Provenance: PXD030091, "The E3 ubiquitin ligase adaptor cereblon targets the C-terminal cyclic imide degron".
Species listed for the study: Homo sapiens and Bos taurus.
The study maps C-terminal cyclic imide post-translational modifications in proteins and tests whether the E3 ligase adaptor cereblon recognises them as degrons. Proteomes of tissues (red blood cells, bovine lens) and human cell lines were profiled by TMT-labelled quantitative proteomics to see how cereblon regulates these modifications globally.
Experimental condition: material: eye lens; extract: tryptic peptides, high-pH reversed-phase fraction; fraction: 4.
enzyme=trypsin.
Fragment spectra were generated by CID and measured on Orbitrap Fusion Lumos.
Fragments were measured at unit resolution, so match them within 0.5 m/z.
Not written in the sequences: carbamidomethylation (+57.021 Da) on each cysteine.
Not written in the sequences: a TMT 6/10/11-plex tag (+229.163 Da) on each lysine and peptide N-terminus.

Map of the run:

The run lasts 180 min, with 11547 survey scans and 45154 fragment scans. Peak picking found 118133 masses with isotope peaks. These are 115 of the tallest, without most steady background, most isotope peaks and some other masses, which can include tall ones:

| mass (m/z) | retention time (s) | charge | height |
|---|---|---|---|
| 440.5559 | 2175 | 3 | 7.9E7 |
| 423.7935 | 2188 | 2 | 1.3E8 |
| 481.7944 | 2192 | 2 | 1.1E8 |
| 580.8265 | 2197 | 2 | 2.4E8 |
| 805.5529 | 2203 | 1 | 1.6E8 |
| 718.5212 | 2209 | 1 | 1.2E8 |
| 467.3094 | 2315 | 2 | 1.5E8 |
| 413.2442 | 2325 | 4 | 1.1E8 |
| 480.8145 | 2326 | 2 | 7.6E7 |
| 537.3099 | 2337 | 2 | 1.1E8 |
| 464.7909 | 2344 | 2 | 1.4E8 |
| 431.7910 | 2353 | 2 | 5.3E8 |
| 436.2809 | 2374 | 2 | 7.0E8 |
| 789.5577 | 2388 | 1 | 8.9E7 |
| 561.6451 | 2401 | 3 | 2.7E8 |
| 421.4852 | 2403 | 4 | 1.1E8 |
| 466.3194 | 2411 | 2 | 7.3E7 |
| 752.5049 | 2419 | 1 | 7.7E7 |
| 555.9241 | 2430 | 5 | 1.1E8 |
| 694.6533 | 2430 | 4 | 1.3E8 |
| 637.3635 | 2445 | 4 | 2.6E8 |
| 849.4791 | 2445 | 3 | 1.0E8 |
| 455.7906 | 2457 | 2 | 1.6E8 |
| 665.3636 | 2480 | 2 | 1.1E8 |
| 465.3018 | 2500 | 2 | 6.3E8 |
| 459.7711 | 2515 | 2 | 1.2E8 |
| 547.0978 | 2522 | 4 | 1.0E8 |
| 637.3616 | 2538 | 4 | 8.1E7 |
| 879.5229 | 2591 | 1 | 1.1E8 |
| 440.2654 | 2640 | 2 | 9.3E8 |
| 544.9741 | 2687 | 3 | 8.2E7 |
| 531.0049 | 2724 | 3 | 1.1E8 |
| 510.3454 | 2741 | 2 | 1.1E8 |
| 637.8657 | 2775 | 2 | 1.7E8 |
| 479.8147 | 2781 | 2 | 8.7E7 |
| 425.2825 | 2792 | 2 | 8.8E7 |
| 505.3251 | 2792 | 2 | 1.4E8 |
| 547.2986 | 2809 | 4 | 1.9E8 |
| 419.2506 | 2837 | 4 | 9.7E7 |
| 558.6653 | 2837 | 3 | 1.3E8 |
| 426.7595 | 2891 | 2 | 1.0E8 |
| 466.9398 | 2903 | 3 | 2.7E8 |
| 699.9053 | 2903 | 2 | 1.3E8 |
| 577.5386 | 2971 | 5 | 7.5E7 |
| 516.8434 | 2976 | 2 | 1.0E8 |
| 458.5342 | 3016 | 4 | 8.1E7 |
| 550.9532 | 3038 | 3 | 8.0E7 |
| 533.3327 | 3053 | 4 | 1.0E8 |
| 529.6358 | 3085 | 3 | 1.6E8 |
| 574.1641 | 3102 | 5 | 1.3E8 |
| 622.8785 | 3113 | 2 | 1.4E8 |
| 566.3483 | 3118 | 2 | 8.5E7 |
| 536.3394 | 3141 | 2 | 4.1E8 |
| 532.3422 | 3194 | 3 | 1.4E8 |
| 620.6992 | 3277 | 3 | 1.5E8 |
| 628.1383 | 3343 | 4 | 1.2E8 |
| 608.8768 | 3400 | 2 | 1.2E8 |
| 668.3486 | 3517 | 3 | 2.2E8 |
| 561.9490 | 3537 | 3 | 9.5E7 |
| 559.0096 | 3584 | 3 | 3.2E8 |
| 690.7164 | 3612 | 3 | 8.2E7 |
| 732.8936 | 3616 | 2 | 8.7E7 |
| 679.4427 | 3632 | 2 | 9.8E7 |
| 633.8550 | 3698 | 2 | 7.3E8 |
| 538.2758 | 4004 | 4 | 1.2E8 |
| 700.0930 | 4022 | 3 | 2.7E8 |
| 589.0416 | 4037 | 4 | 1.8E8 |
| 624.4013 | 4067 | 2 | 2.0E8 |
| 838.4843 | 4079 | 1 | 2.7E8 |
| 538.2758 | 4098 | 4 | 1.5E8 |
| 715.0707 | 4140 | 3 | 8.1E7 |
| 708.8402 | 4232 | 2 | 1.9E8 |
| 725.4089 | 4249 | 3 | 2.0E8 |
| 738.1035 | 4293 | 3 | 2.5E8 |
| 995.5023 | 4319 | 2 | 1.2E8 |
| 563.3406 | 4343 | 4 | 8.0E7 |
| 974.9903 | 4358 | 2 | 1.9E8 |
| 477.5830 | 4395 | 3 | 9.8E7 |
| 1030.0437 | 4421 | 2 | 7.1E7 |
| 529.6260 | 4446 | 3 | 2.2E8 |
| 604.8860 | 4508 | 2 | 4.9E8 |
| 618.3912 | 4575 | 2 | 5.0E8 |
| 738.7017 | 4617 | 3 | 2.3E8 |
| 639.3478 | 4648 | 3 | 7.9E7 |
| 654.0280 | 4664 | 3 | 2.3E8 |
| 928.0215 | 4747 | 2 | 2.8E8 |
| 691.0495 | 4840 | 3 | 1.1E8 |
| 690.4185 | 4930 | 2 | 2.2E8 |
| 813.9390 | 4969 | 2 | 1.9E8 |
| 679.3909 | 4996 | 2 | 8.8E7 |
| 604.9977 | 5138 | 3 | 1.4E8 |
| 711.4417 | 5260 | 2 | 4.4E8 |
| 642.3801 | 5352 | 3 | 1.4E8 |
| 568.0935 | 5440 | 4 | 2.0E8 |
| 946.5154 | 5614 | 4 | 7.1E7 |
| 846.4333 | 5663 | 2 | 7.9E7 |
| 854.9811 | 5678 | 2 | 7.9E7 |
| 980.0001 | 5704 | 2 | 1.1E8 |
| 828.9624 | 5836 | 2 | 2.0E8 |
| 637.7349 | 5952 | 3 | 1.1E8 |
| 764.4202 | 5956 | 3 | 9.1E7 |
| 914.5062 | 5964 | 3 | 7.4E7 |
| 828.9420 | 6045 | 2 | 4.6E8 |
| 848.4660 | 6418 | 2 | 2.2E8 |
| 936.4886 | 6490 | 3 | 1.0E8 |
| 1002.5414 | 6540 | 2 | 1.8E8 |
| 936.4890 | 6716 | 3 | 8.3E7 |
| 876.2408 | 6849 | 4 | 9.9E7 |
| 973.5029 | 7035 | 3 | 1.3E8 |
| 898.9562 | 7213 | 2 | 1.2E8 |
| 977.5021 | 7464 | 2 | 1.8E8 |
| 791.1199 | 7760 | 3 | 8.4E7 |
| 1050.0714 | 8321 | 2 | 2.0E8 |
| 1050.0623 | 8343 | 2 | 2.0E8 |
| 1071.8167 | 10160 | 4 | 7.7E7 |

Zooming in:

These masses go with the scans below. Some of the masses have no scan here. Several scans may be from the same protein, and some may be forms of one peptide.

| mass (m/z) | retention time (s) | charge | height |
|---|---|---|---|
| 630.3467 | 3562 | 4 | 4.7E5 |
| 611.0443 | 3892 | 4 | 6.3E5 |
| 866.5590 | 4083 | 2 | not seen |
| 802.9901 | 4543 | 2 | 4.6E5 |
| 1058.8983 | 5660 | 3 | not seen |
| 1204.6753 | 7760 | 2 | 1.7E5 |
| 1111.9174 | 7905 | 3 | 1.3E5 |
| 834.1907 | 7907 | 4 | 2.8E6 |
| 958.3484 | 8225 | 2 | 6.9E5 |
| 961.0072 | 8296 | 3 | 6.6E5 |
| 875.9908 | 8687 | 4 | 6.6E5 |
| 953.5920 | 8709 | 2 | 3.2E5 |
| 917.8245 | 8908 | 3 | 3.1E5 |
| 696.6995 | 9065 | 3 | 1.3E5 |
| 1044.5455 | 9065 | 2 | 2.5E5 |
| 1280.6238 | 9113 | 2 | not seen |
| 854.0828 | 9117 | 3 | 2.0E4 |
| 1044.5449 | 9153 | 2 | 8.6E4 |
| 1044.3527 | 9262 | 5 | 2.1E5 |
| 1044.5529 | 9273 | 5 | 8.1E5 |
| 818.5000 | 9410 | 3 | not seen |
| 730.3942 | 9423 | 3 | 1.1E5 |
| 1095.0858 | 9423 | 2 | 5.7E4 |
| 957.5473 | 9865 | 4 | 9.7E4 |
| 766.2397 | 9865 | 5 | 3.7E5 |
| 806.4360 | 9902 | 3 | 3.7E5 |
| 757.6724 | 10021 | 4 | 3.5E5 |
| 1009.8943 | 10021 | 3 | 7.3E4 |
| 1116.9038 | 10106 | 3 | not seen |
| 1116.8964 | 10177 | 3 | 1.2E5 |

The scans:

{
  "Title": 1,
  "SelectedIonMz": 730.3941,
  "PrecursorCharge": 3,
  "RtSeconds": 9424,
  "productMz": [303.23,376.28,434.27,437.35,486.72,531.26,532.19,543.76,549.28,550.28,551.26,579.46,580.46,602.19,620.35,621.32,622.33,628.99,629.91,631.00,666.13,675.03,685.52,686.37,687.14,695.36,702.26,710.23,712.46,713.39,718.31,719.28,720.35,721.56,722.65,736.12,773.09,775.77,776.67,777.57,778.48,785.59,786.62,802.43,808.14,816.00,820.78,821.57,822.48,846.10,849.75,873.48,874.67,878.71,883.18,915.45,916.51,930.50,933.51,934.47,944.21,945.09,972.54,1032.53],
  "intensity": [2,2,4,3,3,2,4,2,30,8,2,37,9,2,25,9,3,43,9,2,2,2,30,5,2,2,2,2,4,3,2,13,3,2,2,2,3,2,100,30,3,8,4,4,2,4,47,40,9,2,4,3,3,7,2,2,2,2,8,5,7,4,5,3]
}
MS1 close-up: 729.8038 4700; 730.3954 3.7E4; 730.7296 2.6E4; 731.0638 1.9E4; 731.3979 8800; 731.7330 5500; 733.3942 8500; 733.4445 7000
Matched peaks: y2 303.23; y3 434.27; y4 549.28; y5 620.35; y6 719.28; y8 933.51; y9 1032.53; b6 873.48; b7 972.54; b9 2+ 579.46; b10 2+ 628.99; b13 2+ 785.59; b14 2+ 820.78; b13-H2O 2+ 776.67; b11 2+ or y13-H2O 2+ 685.52; y4 13C 550.28; y5 13C 621.32; y6 13C 720.35; y8 13C 934.47
Best hit: QMAEIAVNAVLTVADMQR (99%)
From: T-complex protein 1 subunit epsilon (CCT5, F1MWD3)

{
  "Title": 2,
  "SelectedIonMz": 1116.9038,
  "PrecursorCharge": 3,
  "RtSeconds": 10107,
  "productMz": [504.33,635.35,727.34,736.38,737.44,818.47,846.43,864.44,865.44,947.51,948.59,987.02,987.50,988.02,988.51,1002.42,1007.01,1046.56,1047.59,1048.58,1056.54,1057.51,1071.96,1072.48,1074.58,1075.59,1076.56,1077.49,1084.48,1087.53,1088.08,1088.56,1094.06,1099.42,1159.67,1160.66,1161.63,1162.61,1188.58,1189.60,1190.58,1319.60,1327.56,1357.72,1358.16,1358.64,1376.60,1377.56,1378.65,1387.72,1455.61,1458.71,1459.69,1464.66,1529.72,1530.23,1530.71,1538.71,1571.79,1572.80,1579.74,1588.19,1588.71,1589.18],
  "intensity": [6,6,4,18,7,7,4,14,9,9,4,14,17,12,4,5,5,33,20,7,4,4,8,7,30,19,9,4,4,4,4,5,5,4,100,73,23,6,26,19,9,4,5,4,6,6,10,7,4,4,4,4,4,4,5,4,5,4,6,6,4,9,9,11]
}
Matched peaks: y4 504.33; y5 635.35; y6 736.38; y7 864.44; y9 1074.58; y10 1188.58; y11 1319.60; y12 1376.60; b6 818.47; b7 947.51; b8 1046.56; b9 1159.67; b11 1387.72; b12 1458.71; b13 1571.79; b17 2+ 987.50; b24 2+ 1357.72; b28 2+ 1588.19; y7-H2O 846.43; y9-H2O 1056.54; y6 13C 737.44; y7 13C 865.44; b7 13C 948.59; b8 13C 1047.59; y9 13C 1075.59; b9 13C 1160.66; y10 13C 1189.60; y12 13C 1377.56; b12 13C 1459.69; b13 13C 1572.80
Best hit: AFADALEVIPMALAENSGMNPIQTMTEVR (90%)
From: T-complex protein 1 subunit epsilon (CCT5, F1MWD3)

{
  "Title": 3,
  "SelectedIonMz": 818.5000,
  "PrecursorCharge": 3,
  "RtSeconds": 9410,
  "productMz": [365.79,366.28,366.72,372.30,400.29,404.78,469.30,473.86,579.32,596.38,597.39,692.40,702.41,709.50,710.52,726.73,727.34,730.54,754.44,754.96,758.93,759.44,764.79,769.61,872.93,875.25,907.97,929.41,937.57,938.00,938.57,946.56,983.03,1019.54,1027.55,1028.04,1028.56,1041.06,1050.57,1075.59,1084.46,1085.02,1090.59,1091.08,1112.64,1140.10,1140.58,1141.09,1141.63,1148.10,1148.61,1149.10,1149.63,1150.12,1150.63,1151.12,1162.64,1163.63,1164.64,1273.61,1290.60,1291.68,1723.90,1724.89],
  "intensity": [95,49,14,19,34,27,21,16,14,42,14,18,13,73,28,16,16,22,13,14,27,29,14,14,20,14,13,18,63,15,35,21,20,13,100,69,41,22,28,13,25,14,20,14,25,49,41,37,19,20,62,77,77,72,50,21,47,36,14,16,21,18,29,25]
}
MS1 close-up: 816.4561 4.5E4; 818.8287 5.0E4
Matched peaks: y4 730.54; y4 2+ 365.79; y6 946.56; y6 2+ 473.86; y7 1075.59; y8 1162.64; y9 1290.60; y10 2+ 702.41; y11 2+ 759.44; y13 2+ 872.93; y16 2+ 1027.55; y17 2+ 1084.46; b2 400.29; b4 596.38; b5 709.50; b6 2+ 404.78; b7 937.57; b8 1050.57; b12 2+ 754.44; b14 1723.90; b15 2+ 1041.06; b16 2+ 1090.59; b17 2+ 1140.10; a2 372.30; a3 469.30; b4 13C 597.39; b5 13C 710.52; y8 13C 1163.63; y9 13C 1291.68; b14 13C 1724.89
Best hit: GLPVLVELLQSETDKVVR (90%)
From: Splicing regulator ARVCF (ARVCF, O00192, Homo sapiens)

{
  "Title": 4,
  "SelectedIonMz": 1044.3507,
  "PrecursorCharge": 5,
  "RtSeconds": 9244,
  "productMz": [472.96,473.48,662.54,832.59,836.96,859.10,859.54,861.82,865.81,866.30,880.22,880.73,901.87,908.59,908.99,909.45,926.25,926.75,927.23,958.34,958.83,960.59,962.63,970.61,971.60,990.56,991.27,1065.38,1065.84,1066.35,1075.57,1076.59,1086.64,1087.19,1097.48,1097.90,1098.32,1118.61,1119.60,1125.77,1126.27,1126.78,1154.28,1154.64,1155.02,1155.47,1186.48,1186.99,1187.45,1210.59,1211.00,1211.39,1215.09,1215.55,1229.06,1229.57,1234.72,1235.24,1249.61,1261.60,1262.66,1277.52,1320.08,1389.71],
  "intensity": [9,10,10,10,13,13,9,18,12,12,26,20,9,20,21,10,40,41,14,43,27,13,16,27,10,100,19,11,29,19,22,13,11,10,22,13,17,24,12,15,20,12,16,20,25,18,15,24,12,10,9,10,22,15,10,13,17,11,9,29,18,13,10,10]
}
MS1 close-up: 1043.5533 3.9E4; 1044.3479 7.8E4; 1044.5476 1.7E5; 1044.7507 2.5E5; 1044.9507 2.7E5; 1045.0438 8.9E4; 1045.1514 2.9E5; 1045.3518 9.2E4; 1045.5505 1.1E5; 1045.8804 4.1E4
Matched peaks: y7 832.59; y8 960.59; y9 1075.57; y10 1261.60; y11 1389.71; b4 2+ 472.96; b12 2+ 859.10; b4-H2O 926.75; y9 13C 1076.59; y10 13C 1262.66
Best hit: KIEDLGAAMEEALILDNKYTEHSTVGLAQQWDQLDQLGMR (90%)
From: Spectrin alpha chain, non-erythrocytic 1 (SPTAN1, Q13813, Homo sapiens)

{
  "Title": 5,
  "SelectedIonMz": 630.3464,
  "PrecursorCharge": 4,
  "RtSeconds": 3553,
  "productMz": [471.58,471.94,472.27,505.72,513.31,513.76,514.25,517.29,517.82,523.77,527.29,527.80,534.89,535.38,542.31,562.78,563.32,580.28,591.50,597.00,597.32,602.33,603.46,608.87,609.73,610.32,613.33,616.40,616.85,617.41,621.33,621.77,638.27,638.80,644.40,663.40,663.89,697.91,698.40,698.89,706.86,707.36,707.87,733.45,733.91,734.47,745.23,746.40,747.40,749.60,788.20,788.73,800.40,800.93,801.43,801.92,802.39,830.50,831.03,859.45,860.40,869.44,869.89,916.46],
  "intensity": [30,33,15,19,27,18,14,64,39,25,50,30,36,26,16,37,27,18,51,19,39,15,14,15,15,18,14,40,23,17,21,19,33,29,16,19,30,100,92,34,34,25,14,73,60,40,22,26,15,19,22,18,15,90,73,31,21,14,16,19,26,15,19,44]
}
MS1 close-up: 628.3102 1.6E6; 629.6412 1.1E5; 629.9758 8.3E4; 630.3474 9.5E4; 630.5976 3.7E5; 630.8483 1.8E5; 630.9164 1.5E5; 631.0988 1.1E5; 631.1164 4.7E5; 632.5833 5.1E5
Matched peaks: y7 2+ 697.91; y10 2+ 830.50; b4 746.40; b5 859.45; b6 916.46; b7 2+ 527.29; b8 2+ 562.78; b9 2+ 644.40; y2 or y8 2+ 733.45; b4 13C 747.40
Best hit: QMQEIGHAYYTAYKK (99%)
From: Annexin A3 (ANXA3, Q3SWX7)

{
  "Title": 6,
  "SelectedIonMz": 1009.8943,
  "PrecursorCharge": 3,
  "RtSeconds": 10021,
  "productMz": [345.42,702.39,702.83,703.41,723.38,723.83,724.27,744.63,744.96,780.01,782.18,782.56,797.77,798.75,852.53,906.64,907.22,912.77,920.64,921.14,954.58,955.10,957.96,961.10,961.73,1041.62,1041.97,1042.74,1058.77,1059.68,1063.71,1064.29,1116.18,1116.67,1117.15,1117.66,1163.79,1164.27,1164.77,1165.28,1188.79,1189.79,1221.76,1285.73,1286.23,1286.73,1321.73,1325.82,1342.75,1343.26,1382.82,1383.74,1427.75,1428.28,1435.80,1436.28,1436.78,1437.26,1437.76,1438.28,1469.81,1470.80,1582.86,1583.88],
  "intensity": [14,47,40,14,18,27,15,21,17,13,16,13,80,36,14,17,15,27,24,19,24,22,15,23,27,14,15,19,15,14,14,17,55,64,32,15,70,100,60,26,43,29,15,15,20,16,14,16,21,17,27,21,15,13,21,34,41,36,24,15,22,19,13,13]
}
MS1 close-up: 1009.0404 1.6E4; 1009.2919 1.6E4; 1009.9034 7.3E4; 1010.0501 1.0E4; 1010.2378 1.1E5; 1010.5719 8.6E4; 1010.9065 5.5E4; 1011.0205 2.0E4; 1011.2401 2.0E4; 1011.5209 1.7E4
Matched peaks: y7 797.77; y8 912.77; y9 1041.62; y10 1188.79; y11 1325.82; y12 1382.82; y13 1469.81; y14 1582.86; y17 2+ 1063.71; y19 2+ 1163.79; b1 345.42; b4 702.39; b9 2+ 723.83; b10 2+ 780.01; b13 2+ 920.64; b15 2+ 1058.77; b16 2+ 1116.18; b16 3+ 744.63; b19 2+ or y21 2+ 1285.73; b22 2+ or b9-H2O 1427.75; y7 13C 798.75; y10 13C 1189.79; y12 13C 1383.74; y13 13C 1470.80; y14 13C 1583.88
Best hit: DIEDSIKGELSGHFEDLLLAIVR (99%)
From: Annexin A3 (ANXA3, Q3SWX7)

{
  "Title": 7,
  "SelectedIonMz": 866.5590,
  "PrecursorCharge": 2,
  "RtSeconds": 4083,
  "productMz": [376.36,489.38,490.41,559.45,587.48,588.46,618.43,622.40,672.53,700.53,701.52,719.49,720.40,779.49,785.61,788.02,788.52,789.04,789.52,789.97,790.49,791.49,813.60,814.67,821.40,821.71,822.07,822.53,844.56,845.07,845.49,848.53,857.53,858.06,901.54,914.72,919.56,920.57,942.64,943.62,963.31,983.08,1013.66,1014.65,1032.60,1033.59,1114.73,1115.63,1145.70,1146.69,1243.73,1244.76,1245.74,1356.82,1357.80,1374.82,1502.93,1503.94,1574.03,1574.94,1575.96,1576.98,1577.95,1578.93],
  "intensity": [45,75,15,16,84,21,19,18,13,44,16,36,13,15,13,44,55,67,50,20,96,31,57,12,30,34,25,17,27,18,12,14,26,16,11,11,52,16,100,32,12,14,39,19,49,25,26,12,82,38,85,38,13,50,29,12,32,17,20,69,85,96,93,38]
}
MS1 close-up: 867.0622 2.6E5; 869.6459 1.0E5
Matched peaks: y1 376.36; y2 489.38; y3 618.43; y4 719.49; y5 790.49; y6 919.56; y7 1032.60; y8 1145.70; b1 587.48; b2 700.53; b3 813.60; b4 942.64; b5 1013.66; b6 1114.73; b7 1243.73; b7 2+ 622.40; b8 1356.82; y6-H2O 901.54; a1 559.45; a2 672.53; a3 785.61; prec-H2O 2+ 857.53; y2 13C 490.41; b1 13C 588.46; b2 13C 701.52; y4 13C 720.40; y5 13C 791.49; b3 13C 814.67; y6 13C 920.57; b4 13C 943.62; y7 13C 1033.59; b6 13C 1115.63; y8 13C 1146.69; b7 13C 1244.76; b8 13C 1357.80
Best hit: KLLEATELK (99%)
From: Spectrin alpha chain, non-erythrocytic 1 (SPTAN1, Q13813, Homo sapiens)

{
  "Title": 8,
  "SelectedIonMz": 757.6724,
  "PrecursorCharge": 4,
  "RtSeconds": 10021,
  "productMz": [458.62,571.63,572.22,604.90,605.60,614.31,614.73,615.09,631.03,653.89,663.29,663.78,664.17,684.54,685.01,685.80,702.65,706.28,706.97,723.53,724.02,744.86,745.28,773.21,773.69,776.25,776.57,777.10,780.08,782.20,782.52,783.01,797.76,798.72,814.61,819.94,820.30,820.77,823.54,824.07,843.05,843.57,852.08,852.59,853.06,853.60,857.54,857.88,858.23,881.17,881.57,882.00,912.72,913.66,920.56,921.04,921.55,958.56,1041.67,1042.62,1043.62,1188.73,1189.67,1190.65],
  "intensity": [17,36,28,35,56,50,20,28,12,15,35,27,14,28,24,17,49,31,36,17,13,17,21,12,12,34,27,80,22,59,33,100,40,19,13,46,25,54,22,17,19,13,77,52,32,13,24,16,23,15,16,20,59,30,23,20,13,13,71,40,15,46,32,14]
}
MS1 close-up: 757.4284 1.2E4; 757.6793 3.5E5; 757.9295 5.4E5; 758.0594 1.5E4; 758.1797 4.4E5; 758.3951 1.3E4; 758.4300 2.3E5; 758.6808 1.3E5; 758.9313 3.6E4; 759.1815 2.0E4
Same neutral mass as scan 6, at another charge and at about the same time. Shared peaks include that scan's b4, b9 2+, b10 2+, b13 2+, y7, y8, y9 and y10.
Matched peaks: y5 571.63; y6 684.54; y7 797.76; y8 912.72; y9 1041.67; y10 1188.73; y11 2+ 663.78; b4 702.65; b9 2+ 723.53; b10 2+ 780.08; b11 2+ 823.54; b12 2+ 852.08; b13 2+ 920.56; b13 3+ 614.31; b15 3+ 706.28; b17 3+ 782.52; b20 3+ 881.57; y4 or b2 458.62; y21 3+ or b19 3+ 857.88; y7 13C 798.72; y8 13C 913.66; y9 13C 1042.62; y10 13C 1189.67
Best hit: DIEDSIKGELSGHFEDLLLAIVR (99%)
From: Annexin A3 (ANXA3, Q3SWX7)

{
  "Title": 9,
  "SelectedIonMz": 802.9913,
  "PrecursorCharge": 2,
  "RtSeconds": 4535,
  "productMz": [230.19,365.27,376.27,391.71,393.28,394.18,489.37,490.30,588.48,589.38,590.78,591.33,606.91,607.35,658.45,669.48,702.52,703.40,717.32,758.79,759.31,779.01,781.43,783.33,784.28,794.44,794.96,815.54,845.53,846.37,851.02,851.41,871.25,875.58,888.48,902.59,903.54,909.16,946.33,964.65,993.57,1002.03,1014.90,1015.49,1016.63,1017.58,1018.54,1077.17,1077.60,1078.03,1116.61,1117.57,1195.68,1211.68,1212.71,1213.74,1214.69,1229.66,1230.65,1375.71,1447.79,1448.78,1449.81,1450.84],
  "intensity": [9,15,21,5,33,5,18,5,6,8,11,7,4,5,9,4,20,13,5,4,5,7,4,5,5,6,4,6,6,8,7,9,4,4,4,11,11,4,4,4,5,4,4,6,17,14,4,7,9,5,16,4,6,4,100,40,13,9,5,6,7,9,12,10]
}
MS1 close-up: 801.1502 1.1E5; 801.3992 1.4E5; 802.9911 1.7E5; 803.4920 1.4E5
Matched peaks: y1 376.27; y2 489.37; y3 588.48; y4 702.52; y5 815.54; y6 902.59; y7 1016.63; y9 1212.71; y9 2+ 606.91; b1 393.28; b2 490.30; b3 589.38; b4 703.40; b6 903.54; b7 1017.58; b8 1116.61; b9 1229.66; y9-NH3 1195.68; b9-H2O 1211.68; a1 365.27; a6 875.58; b1 13C 394.18; b7 13C 1018.54; b8 13C 1117.57; y9 13C 1213.74; b9 13C 1230.65
Best hit: YPVNSINVLK (99%)
From: T-complex protein 1 subunit alpha (TCP1, Q32L40)

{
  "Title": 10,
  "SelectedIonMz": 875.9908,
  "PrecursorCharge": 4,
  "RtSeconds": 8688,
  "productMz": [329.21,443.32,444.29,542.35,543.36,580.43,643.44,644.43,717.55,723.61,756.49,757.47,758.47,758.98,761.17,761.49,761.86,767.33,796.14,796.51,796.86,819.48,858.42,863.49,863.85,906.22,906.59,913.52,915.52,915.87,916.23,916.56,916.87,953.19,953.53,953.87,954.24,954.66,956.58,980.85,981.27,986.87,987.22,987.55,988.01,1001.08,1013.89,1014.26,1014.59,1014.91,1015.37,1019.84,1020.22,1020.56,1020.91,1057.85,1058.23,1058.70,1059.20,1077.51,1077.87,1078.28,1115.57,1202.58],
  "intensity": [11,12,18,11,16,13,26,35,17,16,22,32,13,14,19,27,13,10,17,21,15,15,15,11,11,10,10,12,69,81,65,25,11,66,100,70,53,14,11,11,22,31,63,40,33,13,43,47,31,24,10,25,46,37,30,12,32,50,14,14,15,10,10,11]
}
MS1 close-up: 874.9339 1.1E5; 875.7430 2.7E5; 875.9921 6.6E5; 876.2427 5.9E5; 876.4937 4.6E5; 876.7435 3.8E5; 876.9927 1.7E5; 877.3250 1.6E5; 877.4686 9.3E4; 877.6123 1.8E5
Matched peaks: nothing assigned
Best hit: none found

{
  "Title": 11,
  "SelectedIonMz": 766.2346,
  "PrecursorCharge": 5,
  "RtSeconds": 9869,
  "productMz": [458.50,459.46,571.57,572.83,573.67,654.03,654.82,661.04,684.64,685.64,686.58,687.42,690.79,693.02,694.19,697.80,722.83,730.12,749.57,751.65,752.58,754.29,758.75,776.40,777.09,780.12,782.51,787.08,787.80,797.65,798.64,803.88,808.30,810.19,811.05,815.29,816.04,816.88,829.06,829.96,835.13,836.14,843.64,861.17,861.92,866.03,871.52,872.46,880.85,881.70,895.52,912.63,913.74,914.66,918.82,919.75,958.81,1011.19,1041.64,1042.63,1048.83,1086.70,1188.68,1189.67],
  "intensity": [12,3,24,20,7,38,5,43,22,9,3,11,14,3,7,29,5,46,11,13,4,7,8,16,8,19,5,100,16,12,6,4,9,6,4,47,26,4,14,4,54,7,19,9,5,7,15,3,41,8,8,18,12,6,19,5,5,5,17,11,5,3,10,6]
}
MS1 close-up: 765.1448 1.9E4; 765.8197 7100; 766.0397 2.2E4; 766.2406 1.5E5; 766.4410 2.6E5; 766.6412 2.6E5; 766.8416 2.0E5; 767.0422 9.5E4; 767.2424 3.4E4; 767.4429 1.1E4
Relative to scan 6, this peptide measures about 799.48 Da heavier. Recurring here: that scan's y7, y8, y9 and y10.
Matched peaks: y4 458.50; y5 571.57; y6 684.64; y7 797.65; y8 912.63; y9 1041.64; y10 1188.68; y19 3+ 776.40; b8 2+ 694.19; b9 2+ 751.65; b14 3+ 749.57; b15 3+ 787.08; b17 3+ 835.13; b18 3+ 880.85; y4 13C 459.46; y6 13C 685.64; y7 13C 798.64; y8 13C 913.74; y9 13C 1042.63; y10 13C 1189.67
Best hit: NISQKDIEDSIKGELSGHFEDLLLAIVR (99%)
From: Annexin A3 (ANXA3, Q3SWX7)

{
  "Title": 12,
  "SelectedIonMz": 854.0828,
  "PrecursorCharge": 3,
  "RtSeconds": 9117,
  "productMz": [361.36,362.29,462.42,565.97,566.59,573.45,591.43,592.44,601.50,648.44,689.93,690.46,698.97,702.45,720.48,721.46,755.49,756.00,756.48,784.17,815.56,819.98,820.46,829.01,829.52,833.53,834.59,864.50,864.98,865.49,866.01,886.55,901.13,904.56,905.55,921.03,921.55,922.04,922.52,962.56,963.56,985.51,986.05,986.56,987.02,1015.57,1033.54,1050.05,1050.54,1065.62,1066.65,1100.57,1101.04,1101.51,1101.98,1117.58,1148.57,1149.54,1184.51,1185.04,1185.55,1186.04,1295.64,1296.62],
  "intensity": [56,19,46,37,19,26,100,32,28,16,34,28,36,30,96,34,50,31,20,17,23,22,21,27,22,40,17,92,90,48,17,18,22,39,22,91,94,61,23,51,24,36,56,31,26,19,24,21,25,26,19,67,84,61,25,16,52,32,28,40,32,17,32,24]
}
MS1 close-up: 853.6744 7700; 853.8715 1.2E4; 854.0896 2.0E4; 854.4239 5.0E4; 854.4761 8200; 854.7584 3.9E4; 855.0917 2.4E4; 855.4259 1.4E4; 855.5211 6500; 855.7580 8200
Matched peaks: y2 361.36; y3 462.42; y4 591.43; y5 720.48; y6 833.53; y7 904.56; y8 1033.54; b4 601.50; b7 962.56; b8 1148.57; b9 2+ 648.44; b10 2+ 698.97; b12 2+ 829.01; b13 2+ 864.50; b14 2+ 921.03; b15 2+ 985.51; b16 2+ 1050.05; b17 2+ 1100.57; y5-H2O 702.45; y6-H2O 815.56; y7-H2O 886.55; y8-H2O 1015.57; b10-H2O 2+ 689.93; b11-H2O 2+ 755.49; b12-H2O 2+ 819.98; a4 or y4-H2O 573.45; y2 13C 362.29; y4 13C 592.44; y5 13C 721.46; y6 13C 834.59; y7 13C 905.55; b7 13C 963.56; b8 13C 1149.54
Best hit: VASNPYTWFTMEALEETWR (99%)
From: Spectrin alpha chain, non-erythrocytic 1 (SPTAN1, Q13813, Homo sapiens)

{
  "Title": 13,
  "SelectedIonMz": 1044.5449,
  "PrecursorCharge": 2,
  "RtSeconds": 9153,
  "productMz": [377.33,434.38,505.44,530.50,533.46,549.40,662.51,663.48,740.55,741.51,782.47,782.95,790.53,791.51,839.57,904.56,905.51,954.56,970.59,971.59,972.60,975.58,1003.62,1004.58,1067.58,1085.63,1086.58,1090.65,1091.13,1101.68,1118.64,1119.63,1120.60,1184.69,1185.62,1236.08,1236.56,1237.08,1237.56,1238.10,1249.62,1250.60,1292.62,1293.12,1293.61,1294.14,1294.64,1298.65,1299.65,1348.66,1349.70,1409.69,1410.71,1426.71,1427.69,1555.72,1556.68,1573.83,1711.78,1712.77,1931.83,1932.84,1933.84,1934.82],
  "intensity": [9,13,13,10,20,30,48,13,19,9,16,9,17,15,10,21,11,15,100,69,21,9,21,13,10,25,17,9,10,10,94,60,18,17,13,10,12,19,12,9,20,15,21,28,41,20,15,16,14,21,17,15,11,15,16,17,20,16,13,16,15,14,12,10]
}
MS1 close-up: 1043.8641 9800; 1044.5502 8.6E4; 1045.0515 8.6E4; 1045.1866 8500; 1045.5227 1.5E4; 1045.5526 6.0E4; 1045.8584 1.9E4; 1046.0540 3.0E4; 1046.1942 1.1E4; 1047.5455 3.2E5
Matched peaks: y6 740.55; y7 839.57; y8 970.59; y9 1085.63; y10 1184.69; y11 1298.65; y12 1426.71; y13 1555.72; y15 1711.78; b1 377.33; b2 434.38; b3 533.46; b4 662.51; b5 790.53; b6 904.56; b7 1003.62; b8 1118.64; b9 1249.62; b10 1348.66; y9-H2O 1067.58; b8-NH3 1101.68; a3 505.44; a7 975.58; a8 1090.65; b4 13C 663.48; y6 13C 741.51; b6 13C 905.51; y8 13C 971.59; b7 13C 1004.58; y9 13C 1086.58; b8 13C 1119.63; y10 13C 1185.62; b9 13C 1250.60; y11 13C 1299.65; b10 13C 1349.70; y12 13C 1427.69; y13 13C 1556.68; y15 13C 1712.77
Best hit: FGVEQNVDMVFASFIR (99%)
From: Pyruvate kinase (PKM2, Q3ZC87)

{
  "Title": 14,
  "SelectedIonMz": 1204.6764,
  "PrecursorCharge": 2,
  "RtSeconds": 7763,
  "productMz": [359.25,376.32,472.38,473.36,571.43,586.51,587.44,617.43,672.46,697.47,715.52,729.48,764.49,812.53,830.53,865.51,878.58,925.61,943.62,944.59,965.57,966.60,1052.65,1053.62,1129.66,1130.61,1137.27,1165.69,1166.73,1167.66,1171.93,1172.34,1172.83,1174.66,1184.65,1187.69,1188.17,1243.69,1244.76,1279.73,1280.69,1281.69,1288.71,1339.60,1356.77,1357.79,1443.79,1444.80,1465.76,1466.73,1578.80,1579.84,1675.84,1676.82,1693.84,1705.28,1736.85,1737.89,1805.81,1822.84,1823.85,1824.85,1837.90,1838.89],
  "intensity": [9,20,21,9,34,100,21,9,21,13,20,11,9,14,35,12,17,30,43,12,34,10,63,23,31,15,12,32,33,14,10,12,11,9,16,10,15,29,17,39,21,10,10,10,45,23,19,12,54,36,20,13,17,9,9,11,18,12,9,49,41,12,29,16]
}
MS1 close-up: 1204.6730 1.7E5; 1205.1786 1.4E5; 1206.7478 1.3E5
Matched peaks: y1 376.32; y3 586.51; y4 715.52; y5 878.58; y6 965.57; y7 1052.65; y8 1165.69; y9 1279.73; y10 1465.76; y11 1578.80; y13 1736.85; y14 1837.90; b1 359.25; b3 571.43; b4 672.46; b5 729.48; b6 830.53; b7 943.62; b8 1129.66; b9 1243.69; b10 1356.77; b11 1443.79; b13 1693.84; b14 1822.84; y4-H2O 697.47; b6-H2O 812.53; b7-H2O 925.61; b13-H2O 1675.84; b2 or y2-NH3 472.38; y3 13C 587.44; b7 13C 944.59; y6 13C 966.60; y7 13C 1053.62; b8 13C 1130.61; b9 13C 1244.76; y9 13C 1280.69; b10 13C 1357.79; b11 13C 1444.80; y10 13C 1466.73; y11 13C 1579.84; b13-H2O 13C 1676.82; y13 13C 1737.89; b14 13C 1823.85; y14 13C 1838.89
Best hit: ELVTGTLWNLSSYEPLK (99%)
From: Splicing regulator ARVCF (ARVCF, O00192, Homo sapiens)

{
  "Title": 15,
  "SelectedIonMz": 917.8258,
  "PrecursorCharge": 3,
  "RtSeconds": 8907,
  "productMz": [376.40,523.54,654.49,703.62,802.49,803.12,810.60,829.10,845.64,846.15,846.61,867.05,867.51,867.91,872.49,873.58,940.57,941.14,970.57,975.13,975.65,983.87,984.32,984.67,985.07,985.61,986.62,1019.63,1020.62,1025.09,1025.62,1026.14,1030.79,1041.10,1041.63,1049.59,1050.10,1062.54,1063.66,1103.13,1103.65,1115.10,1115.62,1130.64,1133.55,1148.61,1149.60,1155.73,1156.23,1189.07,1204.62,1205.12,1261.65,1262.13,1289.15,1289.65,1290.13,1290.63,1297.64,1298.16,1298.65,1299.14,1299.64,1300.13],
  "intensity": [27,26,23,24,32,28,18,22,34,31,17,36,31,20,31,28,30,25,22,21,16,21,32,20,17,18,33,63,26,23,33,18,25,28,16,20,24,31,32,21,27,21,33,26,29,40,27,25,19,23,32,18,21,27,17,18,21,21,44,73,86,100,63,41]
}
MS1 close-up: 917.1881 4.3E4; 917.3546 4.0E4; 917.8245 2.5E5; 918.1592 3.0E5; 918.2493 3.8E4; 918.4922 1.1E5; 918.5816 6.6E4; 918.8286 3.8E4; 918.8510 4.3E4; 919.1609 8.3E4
Matched peaks: y1 376.40; y3 654.49; y5 872.49; y6 1019.63; y7 1148.61; y10 2+ 845.64; y13 2+ 1025.09; y15 2+ 1103.13; y17 2+ 1204.62; b8 1062.54; b9 1133.55; b11 2+ 802.49; b12 2+ 867.05; b13 2+ 940.57; b14 2+ 984.32; b15 2+ 1049.59; b16 2+ 1115.10; y6 13C 1020.62; y7 13C 1149.60
Best hit: N[Deamidated]TTGVTEEALKEFSMMFK (75%)
From: Spectrin alpha chain, non-erythrocytic 1 (SPTAN1, Q13813, Homo sapiens), if the peptide is right

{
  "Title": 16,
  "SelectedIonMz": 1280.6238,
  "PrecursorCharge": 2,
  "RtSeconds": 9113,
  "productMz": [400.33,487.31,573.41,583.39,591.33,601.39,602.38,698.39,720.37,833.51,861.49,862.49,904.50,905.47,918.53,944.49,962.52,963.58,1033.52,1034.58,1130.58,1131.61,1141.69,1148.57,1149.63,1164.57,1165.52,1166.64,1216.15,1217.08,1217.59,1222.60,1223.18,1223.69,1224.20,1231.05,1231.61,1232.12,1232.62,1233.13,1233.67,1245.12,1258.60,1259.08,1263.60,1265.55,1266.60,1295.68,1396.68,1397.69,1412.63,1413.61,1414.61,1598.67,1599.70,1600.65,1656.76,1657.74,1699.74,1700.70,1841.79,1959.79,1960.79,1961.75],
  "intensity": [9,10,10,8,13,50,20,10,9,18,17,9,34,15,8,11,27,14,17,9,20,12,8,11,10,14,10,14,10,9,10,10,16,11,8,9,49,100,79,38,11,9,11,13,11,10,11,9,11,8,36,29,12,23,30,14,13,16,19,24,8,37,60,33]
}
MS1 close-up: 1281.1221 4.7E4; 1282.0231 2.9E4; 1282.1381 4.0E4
Same neutral mass as scan 12, in a different charge state and at about the same time. Recurring here: scan 12's b4, b7, b8, y4, y5, y7 and y8.
Matched peaks: y4 591.33; y5 720.37; y7 904.50; y8 1033.52; y9 1164.57; y10 1265.55; y11 1412.63; y12 1598.67; y13 1699.74; y15 1959.79; b2 400.33; b3 487.31; b4 601.39; b5 698.39; b6 861.49; b7 962.52; b8 1148.57; b9 1295.68; b10 1396.68; b12 1656.76; b4-H2O 583.39; b7-H2O 944.49; b8-H2O 1130.58; a4 573.41; y6 or a6 833.51; b4 13C 602.38; b6 13C 862.49; y7 13C 905.47; b7 13C 963.58; y8 13C 1034.58; b8 13C 1149.63; y9 13C 1165.52; b10 13C 1397.69; y11 13C 1413.61; b12 13C 1657.74; y13 13C 1700.70
Best hit: VASNPYTWFTMEALEETWR (99%)
From: Spectrin alpha chain, non-erythrocytic 1 (SPTAN1, Q13813, Homo sapiens)

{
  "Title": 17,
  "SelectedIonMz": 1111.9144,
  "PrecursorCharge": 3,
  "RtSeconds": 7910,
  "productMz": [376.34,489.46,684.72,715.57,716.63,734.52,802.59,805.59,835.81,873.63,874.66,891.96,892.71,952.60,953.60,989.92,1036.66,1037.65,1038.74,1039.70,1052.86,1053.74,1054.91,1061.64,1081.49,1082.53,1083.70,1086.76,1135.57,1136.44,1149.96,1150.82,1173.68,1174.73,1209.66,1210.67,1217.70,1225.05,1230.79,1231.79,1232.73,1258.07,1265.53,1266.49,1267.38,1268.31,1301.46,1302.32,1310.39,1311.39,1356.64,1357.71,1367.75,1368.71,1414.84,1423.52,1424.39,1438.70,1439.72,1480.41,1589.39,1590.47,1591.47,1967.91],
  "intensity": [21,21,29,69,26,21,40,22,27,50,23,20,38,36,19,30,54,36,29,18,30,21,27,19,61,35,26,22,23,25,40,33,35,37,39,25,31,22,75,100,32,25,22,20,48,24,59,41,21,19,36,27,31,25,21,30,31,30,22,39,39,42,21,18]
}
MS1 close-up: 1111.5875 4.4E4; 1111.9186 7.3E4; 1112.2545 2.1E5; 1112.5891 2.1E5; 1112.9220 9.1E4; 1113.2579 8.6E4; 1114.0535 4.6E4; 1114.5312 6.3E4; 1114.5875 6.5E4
Matched peaks: y1 376.34; y2 489.46; y4 715.57; y5 802.59; y6 873.63; y7 1036.66; y8 1173.68; y9 1230.79; y10 1367.75; y10 2+ 684.72; y16 2+ 989.92; y20 2+ 1265.53; b5 734.52; b6 805.59; b7 952.60; b9 1209.66; b10 1356.64; b13 2+ 835.81; b14 2+ 891.96; b17 2+ 1052.86; b19 2+ 1149.96; b22 2+ 1310.39; b24 2+ 1423.52; b18 2+ or b8 1081.49; y11 or y23 2+ 1438.70; y4 13C 716.63; y6 13C 874.66; b7 13C 953.60; y7 13C 1037.65; b9 13C 1210.67; b10 13C 1357.71; y10 13C 1368.71
Best hit: AGTFQAFEQFGQQLLAHGHYASPEIK (99%)
From: Spectrin alpha chain, non-erythrocytic 1 (SPTAN1, Q13813, Homo sapiens)

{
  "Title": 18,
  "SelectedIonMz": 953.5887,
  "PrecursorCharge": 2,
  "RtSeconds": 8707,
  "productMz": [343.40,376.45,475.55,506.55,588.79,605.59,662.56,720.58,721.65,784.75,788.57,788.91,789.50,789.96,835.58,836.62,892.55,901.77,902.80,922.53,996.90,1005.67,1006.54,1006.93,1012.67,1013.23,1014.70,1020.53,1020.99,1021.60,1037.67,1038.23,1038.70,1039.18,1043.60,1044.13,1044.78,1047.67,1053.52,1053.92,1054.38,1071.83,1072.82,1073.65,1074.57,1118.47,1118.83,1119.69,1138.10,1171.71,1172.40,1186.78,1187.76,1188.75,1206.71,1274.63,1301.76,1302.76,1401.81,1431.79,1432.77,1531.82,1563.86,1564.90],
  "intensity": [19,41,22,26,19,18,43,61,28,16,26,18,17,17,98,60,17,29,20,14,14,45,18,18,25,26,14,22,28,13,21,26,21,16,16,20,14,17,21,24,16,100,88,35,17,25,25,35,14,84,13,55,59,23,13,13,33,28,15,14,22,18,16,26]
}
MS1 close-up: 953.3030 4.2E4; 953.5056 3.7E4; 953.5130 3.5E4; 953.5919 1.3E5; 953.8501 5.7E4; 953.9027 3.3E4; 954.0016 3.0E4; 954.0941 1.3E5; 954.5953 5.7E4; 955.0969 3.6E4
Matched peaks: y1 376.45; y2 475.55; y3 588.79; y5 788.57; y6 901.77; y7 1014.70; y8 1071.83; y9 1186.78; y10 1301.76; y12 1563.86; b1 343.40; b2 506.55; b3 605.59; b4 720.58; b5 835.58; b6 892.55; b7 1005.67; b8 1118.83; b11 1431.79; y7-H2O 996.90; y8-H2O 1053.92; b9-H2O 1187.76; b4 13C 721.65; b5 13C 836.62; y6 13C 902.80; b7 13C 1006.54; b9-H2O 13C 1188.75; y10 13C 1302.76
Best hit: IYVDDGLISLLVK (99%)
From: Pyruvate kinase (PKM2, Q3ZC87)

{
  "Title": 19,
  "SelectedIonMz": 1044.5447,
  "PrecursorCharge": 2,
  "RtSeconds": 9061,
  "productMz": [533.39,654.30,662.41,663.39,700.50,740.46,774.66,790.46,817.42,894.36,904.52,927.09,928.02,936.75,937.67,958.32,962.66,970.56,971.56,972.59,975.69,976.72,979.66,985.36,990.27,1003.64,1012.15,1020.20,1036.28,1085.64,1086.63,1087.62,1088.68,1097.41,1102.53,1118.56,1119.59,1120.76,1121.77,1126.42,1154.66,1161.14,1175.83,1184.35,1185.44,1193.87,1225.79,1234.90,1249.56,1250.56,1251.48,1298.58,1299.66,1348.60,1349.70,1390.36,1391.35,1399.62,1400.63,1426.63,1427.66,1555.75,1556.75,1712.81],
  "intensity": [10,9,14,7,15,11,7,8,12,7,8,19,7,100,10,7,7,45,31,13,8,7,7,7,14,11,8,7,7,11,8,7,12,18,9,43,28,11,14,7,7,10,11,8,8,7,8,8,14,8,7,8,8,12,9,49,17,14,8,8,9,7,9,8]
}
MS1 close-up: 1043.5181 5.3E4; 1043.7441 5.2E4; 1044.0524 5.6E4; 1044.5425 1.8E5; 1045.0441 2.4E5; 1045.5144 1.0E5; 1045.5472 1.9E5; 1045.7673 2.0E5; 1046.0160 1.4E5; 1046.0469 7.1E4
The same precursor as scan 13, but 2 min earlier. Recurring here: scan 13's b9, b10, y6, y8, y9, y11, y12 and y13.
Matched peaks: y6 740.46; y8 970.56; y9 1085.64; y11 1298.58; y12 1426.63; y13 1555.75; b3 533.39; b4 662.41; b5 790.46; b6 904.52; b7 1003.64; b8 1118.56; b9 1249.56; b10 1348.60; a7 975.69; b4 13C 663.39; y8 13C 971.56; y9 13C 1086.63; b8 13C 1119.59; b9 13C 1250.56; y11 13C 1299.66; b10 13C 1349.70
Best hit: FGVEQNVDMVFASFIR (99%)
From: Pyruvate kinase (PKM2, Q3ZC87)

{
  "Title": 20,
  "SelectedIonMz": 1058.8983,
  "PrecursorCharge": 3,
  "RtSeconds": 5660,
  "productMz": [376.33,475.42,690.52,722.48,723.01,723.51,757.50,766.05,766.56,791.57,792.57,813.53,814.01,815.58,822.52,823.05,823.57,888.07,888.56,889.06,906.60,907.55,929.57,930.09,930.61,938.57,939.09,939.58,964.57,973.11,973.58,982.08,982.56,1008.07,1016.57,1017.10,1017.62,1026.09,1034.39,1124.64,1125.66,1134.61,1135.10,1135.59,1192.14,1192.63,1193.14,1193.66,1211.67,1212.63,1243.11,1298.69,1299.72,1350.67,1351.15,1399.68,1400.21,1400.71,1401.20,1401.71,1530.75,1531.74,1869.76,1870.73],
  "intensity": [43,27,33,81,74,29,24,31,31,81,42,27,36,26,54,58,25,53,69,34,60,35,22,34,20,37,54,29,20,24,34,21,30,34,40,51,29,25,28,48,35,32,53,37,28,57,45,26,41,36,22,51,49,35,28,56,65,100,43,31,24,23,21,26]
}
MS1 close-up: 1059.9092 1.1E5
Matched peaks: y1 376.33; y2 475.42; y4 690.52; y5 791.57; y6 906.60; y8 1124.64; y9 1211.67; y10 1298.69; y11 1399.68; y12 1530.75; y12 2+ 766.05; y13 2+ 822.52; b3 815.58; b9 2+ 723.01; b12 2+ 888.56; b13 2+ 939.09; b14 2+ 982.56; b15 2+ 1026.09; b17 2+ 1135.10; b18 2+ 1192.63; b19 2+ 1243.11; b21 2+ 1350.67; b22 2+ 1400.71; y13-H2O 2+ 813.53; b13-H2O 2+ 930.09; b14-H2O 2+ 973.58; b15-H2O 2+ 1017.10; y5 13C 792.57; y6 13C 907.55; y8 13C 1125.66; y9 13C 1212.63; y10 13C 1299.72; y12 13C 1531.74
Best hit: LKDLN[Deamidated]SQADSLMTSSAFDTSQVK (45%) / LKDLNSQ[Deamidated]ADSLMTSSAFDTSQVK (40%)
Localization is not certain.
From: Spectrin alpha chain, non-erythrocytic 1 (SPTAN1, Q13813, Homo sapiens)

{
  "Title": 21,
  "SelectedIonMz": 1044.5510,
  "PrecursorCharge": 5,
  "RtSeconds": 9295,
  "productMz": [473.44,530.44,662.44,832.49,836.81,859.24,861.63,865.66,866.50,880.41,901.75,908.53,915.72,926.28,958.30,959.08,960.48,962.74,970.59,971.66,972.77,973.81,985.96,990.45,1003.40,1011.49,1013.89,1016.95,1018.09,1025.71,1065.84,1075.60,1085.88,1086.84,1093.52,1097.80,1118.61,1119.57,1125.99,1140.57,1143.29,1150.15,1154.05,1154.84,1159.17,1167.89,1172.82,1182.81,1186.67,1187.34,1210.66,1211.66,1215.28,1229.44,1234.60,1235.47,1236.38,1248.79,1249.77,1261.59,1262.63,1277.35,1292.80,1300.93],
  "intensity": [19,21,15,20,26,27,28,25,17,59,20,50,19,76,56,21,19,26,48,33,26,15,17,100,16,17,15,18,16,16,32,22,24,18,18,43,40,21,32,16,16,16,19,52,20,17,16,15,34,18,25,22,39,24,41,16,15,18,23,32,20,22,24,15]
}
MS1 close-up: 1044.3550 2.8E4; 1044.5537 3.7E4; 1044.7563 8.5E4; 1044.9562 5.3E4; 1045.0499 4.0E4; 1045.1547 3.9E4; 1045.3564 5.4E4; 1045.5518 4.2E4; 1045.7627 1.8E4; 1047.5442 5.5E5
Matched peaks: y7 832.49; y8 960.48; y9 1075.60; y10 1261.59; b12 2+ 859.24; b13 2+ 915.72; b17 2+ 1143.29; b28 3+ or y30 3+ 1234.60; y10 13C 1262.63
Best hit: KIEDLGAAMEEALILDNKYTEHSTVGLAQQWDQLDQLGMR as its M+1 isotope (50%)
From: Spectrin alpha chain, non-erythrocytic 1 (SPTAN1, Q13813, Homo sapiens), if the peptide is right

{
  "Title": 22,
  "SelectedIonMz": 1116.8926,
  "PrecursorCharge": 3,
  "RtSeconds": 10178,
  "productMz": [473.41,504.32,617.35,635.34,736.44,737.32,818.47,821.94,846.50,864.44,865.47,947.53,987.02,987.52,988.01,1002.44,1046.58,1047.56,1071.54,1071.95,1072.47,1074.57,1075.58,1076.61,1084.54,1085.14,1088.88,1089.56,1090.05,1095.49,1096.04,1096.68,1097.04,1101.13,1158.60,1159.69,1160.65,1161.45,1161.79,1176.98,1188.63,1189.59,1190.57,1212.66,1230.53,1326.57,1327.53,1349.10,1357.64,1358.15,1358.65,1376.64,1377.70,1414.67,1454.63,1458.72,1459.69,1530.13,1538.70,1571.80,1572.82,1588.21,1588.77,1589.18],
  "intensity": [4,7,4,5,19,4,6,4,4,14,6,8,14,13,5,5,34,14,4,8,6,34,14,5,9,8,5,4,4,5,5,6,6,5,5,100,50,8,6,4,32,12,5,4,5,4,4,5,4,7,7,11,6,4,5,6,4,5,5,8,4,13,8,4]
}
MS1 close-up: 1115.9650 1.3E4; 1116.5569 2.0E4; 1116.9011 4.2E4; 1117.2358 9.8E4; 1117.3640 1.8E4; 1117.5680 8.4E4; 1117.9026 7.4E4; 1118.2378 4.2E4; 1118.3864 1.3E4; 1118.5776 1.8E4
Same precursor as scan 2. Shared peaks include that scan's b28 2+, y4, y5, y6, y7, y9, y10 and y12.
Matched peaks: y4 504.32; y5 635.34; y6 736.44; y7 864.44; y9 1074.57; y10 1188.63; y12 1376.64; y20 2+ 1095.49; y25 2+ 1358.15; b6 818.47; b7 947.53; b8 1046.58; b9 1159.69; b12 1458.72; b13 1571.80; b14 2+ 821.94; b17 2+ 987.02; b28 2+ 1588.21; y7-H2O 846.50; y6 13C 737.32; y7 13C 865.47; b8 13C 1047.56; y9 13C 1075.58; b9 13C 1160.65; y10 13C 1189.59; y12 13C 1377.70; b12 13C 1459.69; b13 13C 1572.82
Best hit: AFADALEVIPMALAENSGMNPIQTMTEVR (99%)
From: T-complex protein 1 subunit epsilon (CCT5, F1MWD3)

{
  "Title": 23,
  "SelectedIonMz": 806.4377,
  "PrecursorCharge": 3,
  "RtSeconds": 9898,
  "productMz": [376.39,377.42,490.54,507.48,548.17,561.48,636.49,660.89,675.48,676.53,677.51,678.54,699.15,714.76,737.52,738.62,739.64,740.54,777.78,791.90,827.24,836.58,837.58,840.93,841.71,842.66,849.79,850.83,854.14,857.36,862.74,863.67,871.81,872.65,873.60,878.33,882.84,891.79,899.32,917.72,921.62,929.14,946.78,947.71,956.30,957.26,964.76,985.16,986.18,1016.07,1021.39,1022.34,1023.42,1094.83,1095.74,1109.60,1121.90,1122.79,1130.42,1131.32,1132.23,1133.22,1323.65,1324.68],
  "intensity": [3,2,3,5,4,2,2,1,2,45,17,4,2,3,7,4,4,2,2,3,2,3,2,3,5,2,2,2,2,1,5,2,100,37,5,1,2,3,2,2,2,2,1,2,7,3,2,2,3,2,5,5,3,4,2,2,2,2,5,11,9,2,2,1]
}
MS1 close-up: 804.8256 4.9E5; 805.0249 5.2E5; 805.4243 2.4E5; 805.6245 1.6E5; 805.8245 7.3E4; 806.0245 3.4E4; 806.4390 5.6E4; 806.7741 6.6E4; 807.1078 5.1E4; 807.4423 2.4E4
Matched peaks: y1 376.39; y2 507.48; y3 636.49; y4 737.52; y5 836.58; y12 2+ 871.81; y14 2+ 964.76; b3 561.48; b4 676.53; b7 1094.83; b13 2+ 891.79; b4 13C 677.51; y4 13C 738.62; y5 13C 837.58; b7 13C 1095.74
Best hit: FLADFRDLTSWVTEMK (99%)
From: Spectrin alpha chain, non-erythrocytic 1 (SPTAN1, Q13813, Homo sapiens)

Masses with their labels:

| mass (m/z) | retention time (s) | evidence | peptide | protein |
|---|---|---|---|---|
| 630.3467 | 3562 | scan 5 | QMQEIGHAYYTAYKK | ANXA3 |
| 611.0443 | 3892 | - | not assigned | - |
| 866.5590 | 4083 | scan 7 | KLLEATELK | SPTAN1 |
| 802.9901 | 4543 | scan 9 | YPVNSINVLK | TCP1 |
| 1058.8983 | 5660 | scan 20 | LKDLN[Deamidated]SQADSLMTSSAFDTSQVK (site uncertain) | SPTAN1 |
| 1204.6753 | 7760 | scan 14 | ELVTGTLWNLSSYEPLK | ARVCF |
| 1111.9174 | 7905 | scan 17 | AGTFQAFEQFGQQLLAHGHYASPEIK | SPTAN1 |
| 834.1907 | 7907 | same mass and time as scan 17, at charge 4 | AGTFQAFEQFGQQLLAHGHYASPEIK | SPTAN1 |
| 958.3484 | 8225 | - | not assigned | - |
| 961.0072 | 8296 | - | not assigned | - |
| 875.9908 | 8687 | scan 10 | not assigned | - |
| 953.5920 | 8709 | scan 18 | IYVDDGLISLLVK | PKM2 |
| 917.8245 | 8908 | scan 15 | N[Deamidated]TTGVTEEALKEFSMMFK (uncertain) | SPTAN1, if the peptide is right |
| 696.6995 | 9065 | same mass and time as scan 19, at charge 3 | FGVEQNVDMVFASFIR | PKM2 |
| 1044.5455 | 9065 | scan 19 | FGVEQNVDMVFASFIR | PKM2 |
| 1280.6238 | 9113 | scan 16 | VASNPYTWFTMEALEETWR | SPTAN1 |
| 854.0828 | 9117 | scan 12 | VASNPYTWFTMEALEETWR | SPTAN1 |
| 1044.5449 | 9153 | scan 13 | FGVEQNVDMVFASFIR | PKM2 |
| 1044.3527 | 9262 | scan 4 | KIEDLGAAMEEALILDNKYTEHSTVGLAQQWDQLDQLGMR | SPTAN1 |
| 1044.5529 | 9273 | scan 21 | KIEDLGAAMEEALILDNKYTEHSTVGLAQQWDQLDQLGMR as its M+1 isotope (uncertain) | SPTAN1, if the peptide is right |
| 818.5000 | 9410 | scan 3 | GLPVLVELLQSETDKVVR | ARVCF |
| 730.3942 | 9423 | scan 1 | QMAEIAVNAVLTVADMQR | CCT5 |
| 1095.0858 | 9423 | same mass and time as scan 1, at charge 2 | QMAEIAVNAVLTVADMQR | CCT5 |
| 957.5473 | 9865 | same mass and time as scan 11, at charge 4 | NISQKDIEDSIKGELSGHFEDLLLAIVR | ANXA3 |
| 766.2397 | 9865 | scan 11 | NISQKDIEDSIKGELSGHFEDLLLAIVR | ANXA3 |
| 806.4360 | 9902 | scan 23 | FLADFRDLTSWVTEMK | SPTAN1 |
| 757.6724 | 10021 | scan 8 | DIEDSIKGELSGHFEDLLLAIVR | ANXA3 |
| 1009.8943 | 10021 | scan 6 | DIEDSIKGELSGHFEDLLLAIVR | ANXA3 |
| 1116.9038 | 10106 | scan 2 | AFADALEVIPMALAENSGMNPIQTMTEVR | CCT5 |
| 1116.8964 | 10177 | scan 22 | AFADALEVIPMALAENSGMNPIQTMTEVR | CCT5 |

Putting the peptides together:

- Scans 1, 2 and 22: 2 peptides of T-complex protein 1 subunit epsilon (CCT5, F1MWD3). These scans cover residues 184-201 and 450-478 of its 541 residues.
- Scans 3 and 14: 2 peptides of Splicing regulator ARVCF (ARVCF, O00192, Homo sapiens). These scans cover residues 462-478 and 710-727 of its 962 residues.
- Scans 4, 7, 12, 16, 17, 20 and 23: 6 peptides of Spectrin alpha chain, non-erythrocytic 1 (SPTAN1, Q13813, Homo sapiens). These scans cover residues 366-381, 662-670, 1392-1417, 1714-1736, 2162-2180 and 2264-2303 of its 2472 residues. Scans 15 and 21 may belong here too.
- Scans 5, 6, 8 and 11: 3 peptides of Annexin A3 (ANXA3, Q3SWX7). These scans cover residues 124-138 and 218-245 of its 323 residues.
- Scans 13, 18 and 19: 2 peptides of Pyruvate kinase (PKM2, Q3ZC87). These scans cover residues 208-220 and 265-280 of its 565 residues.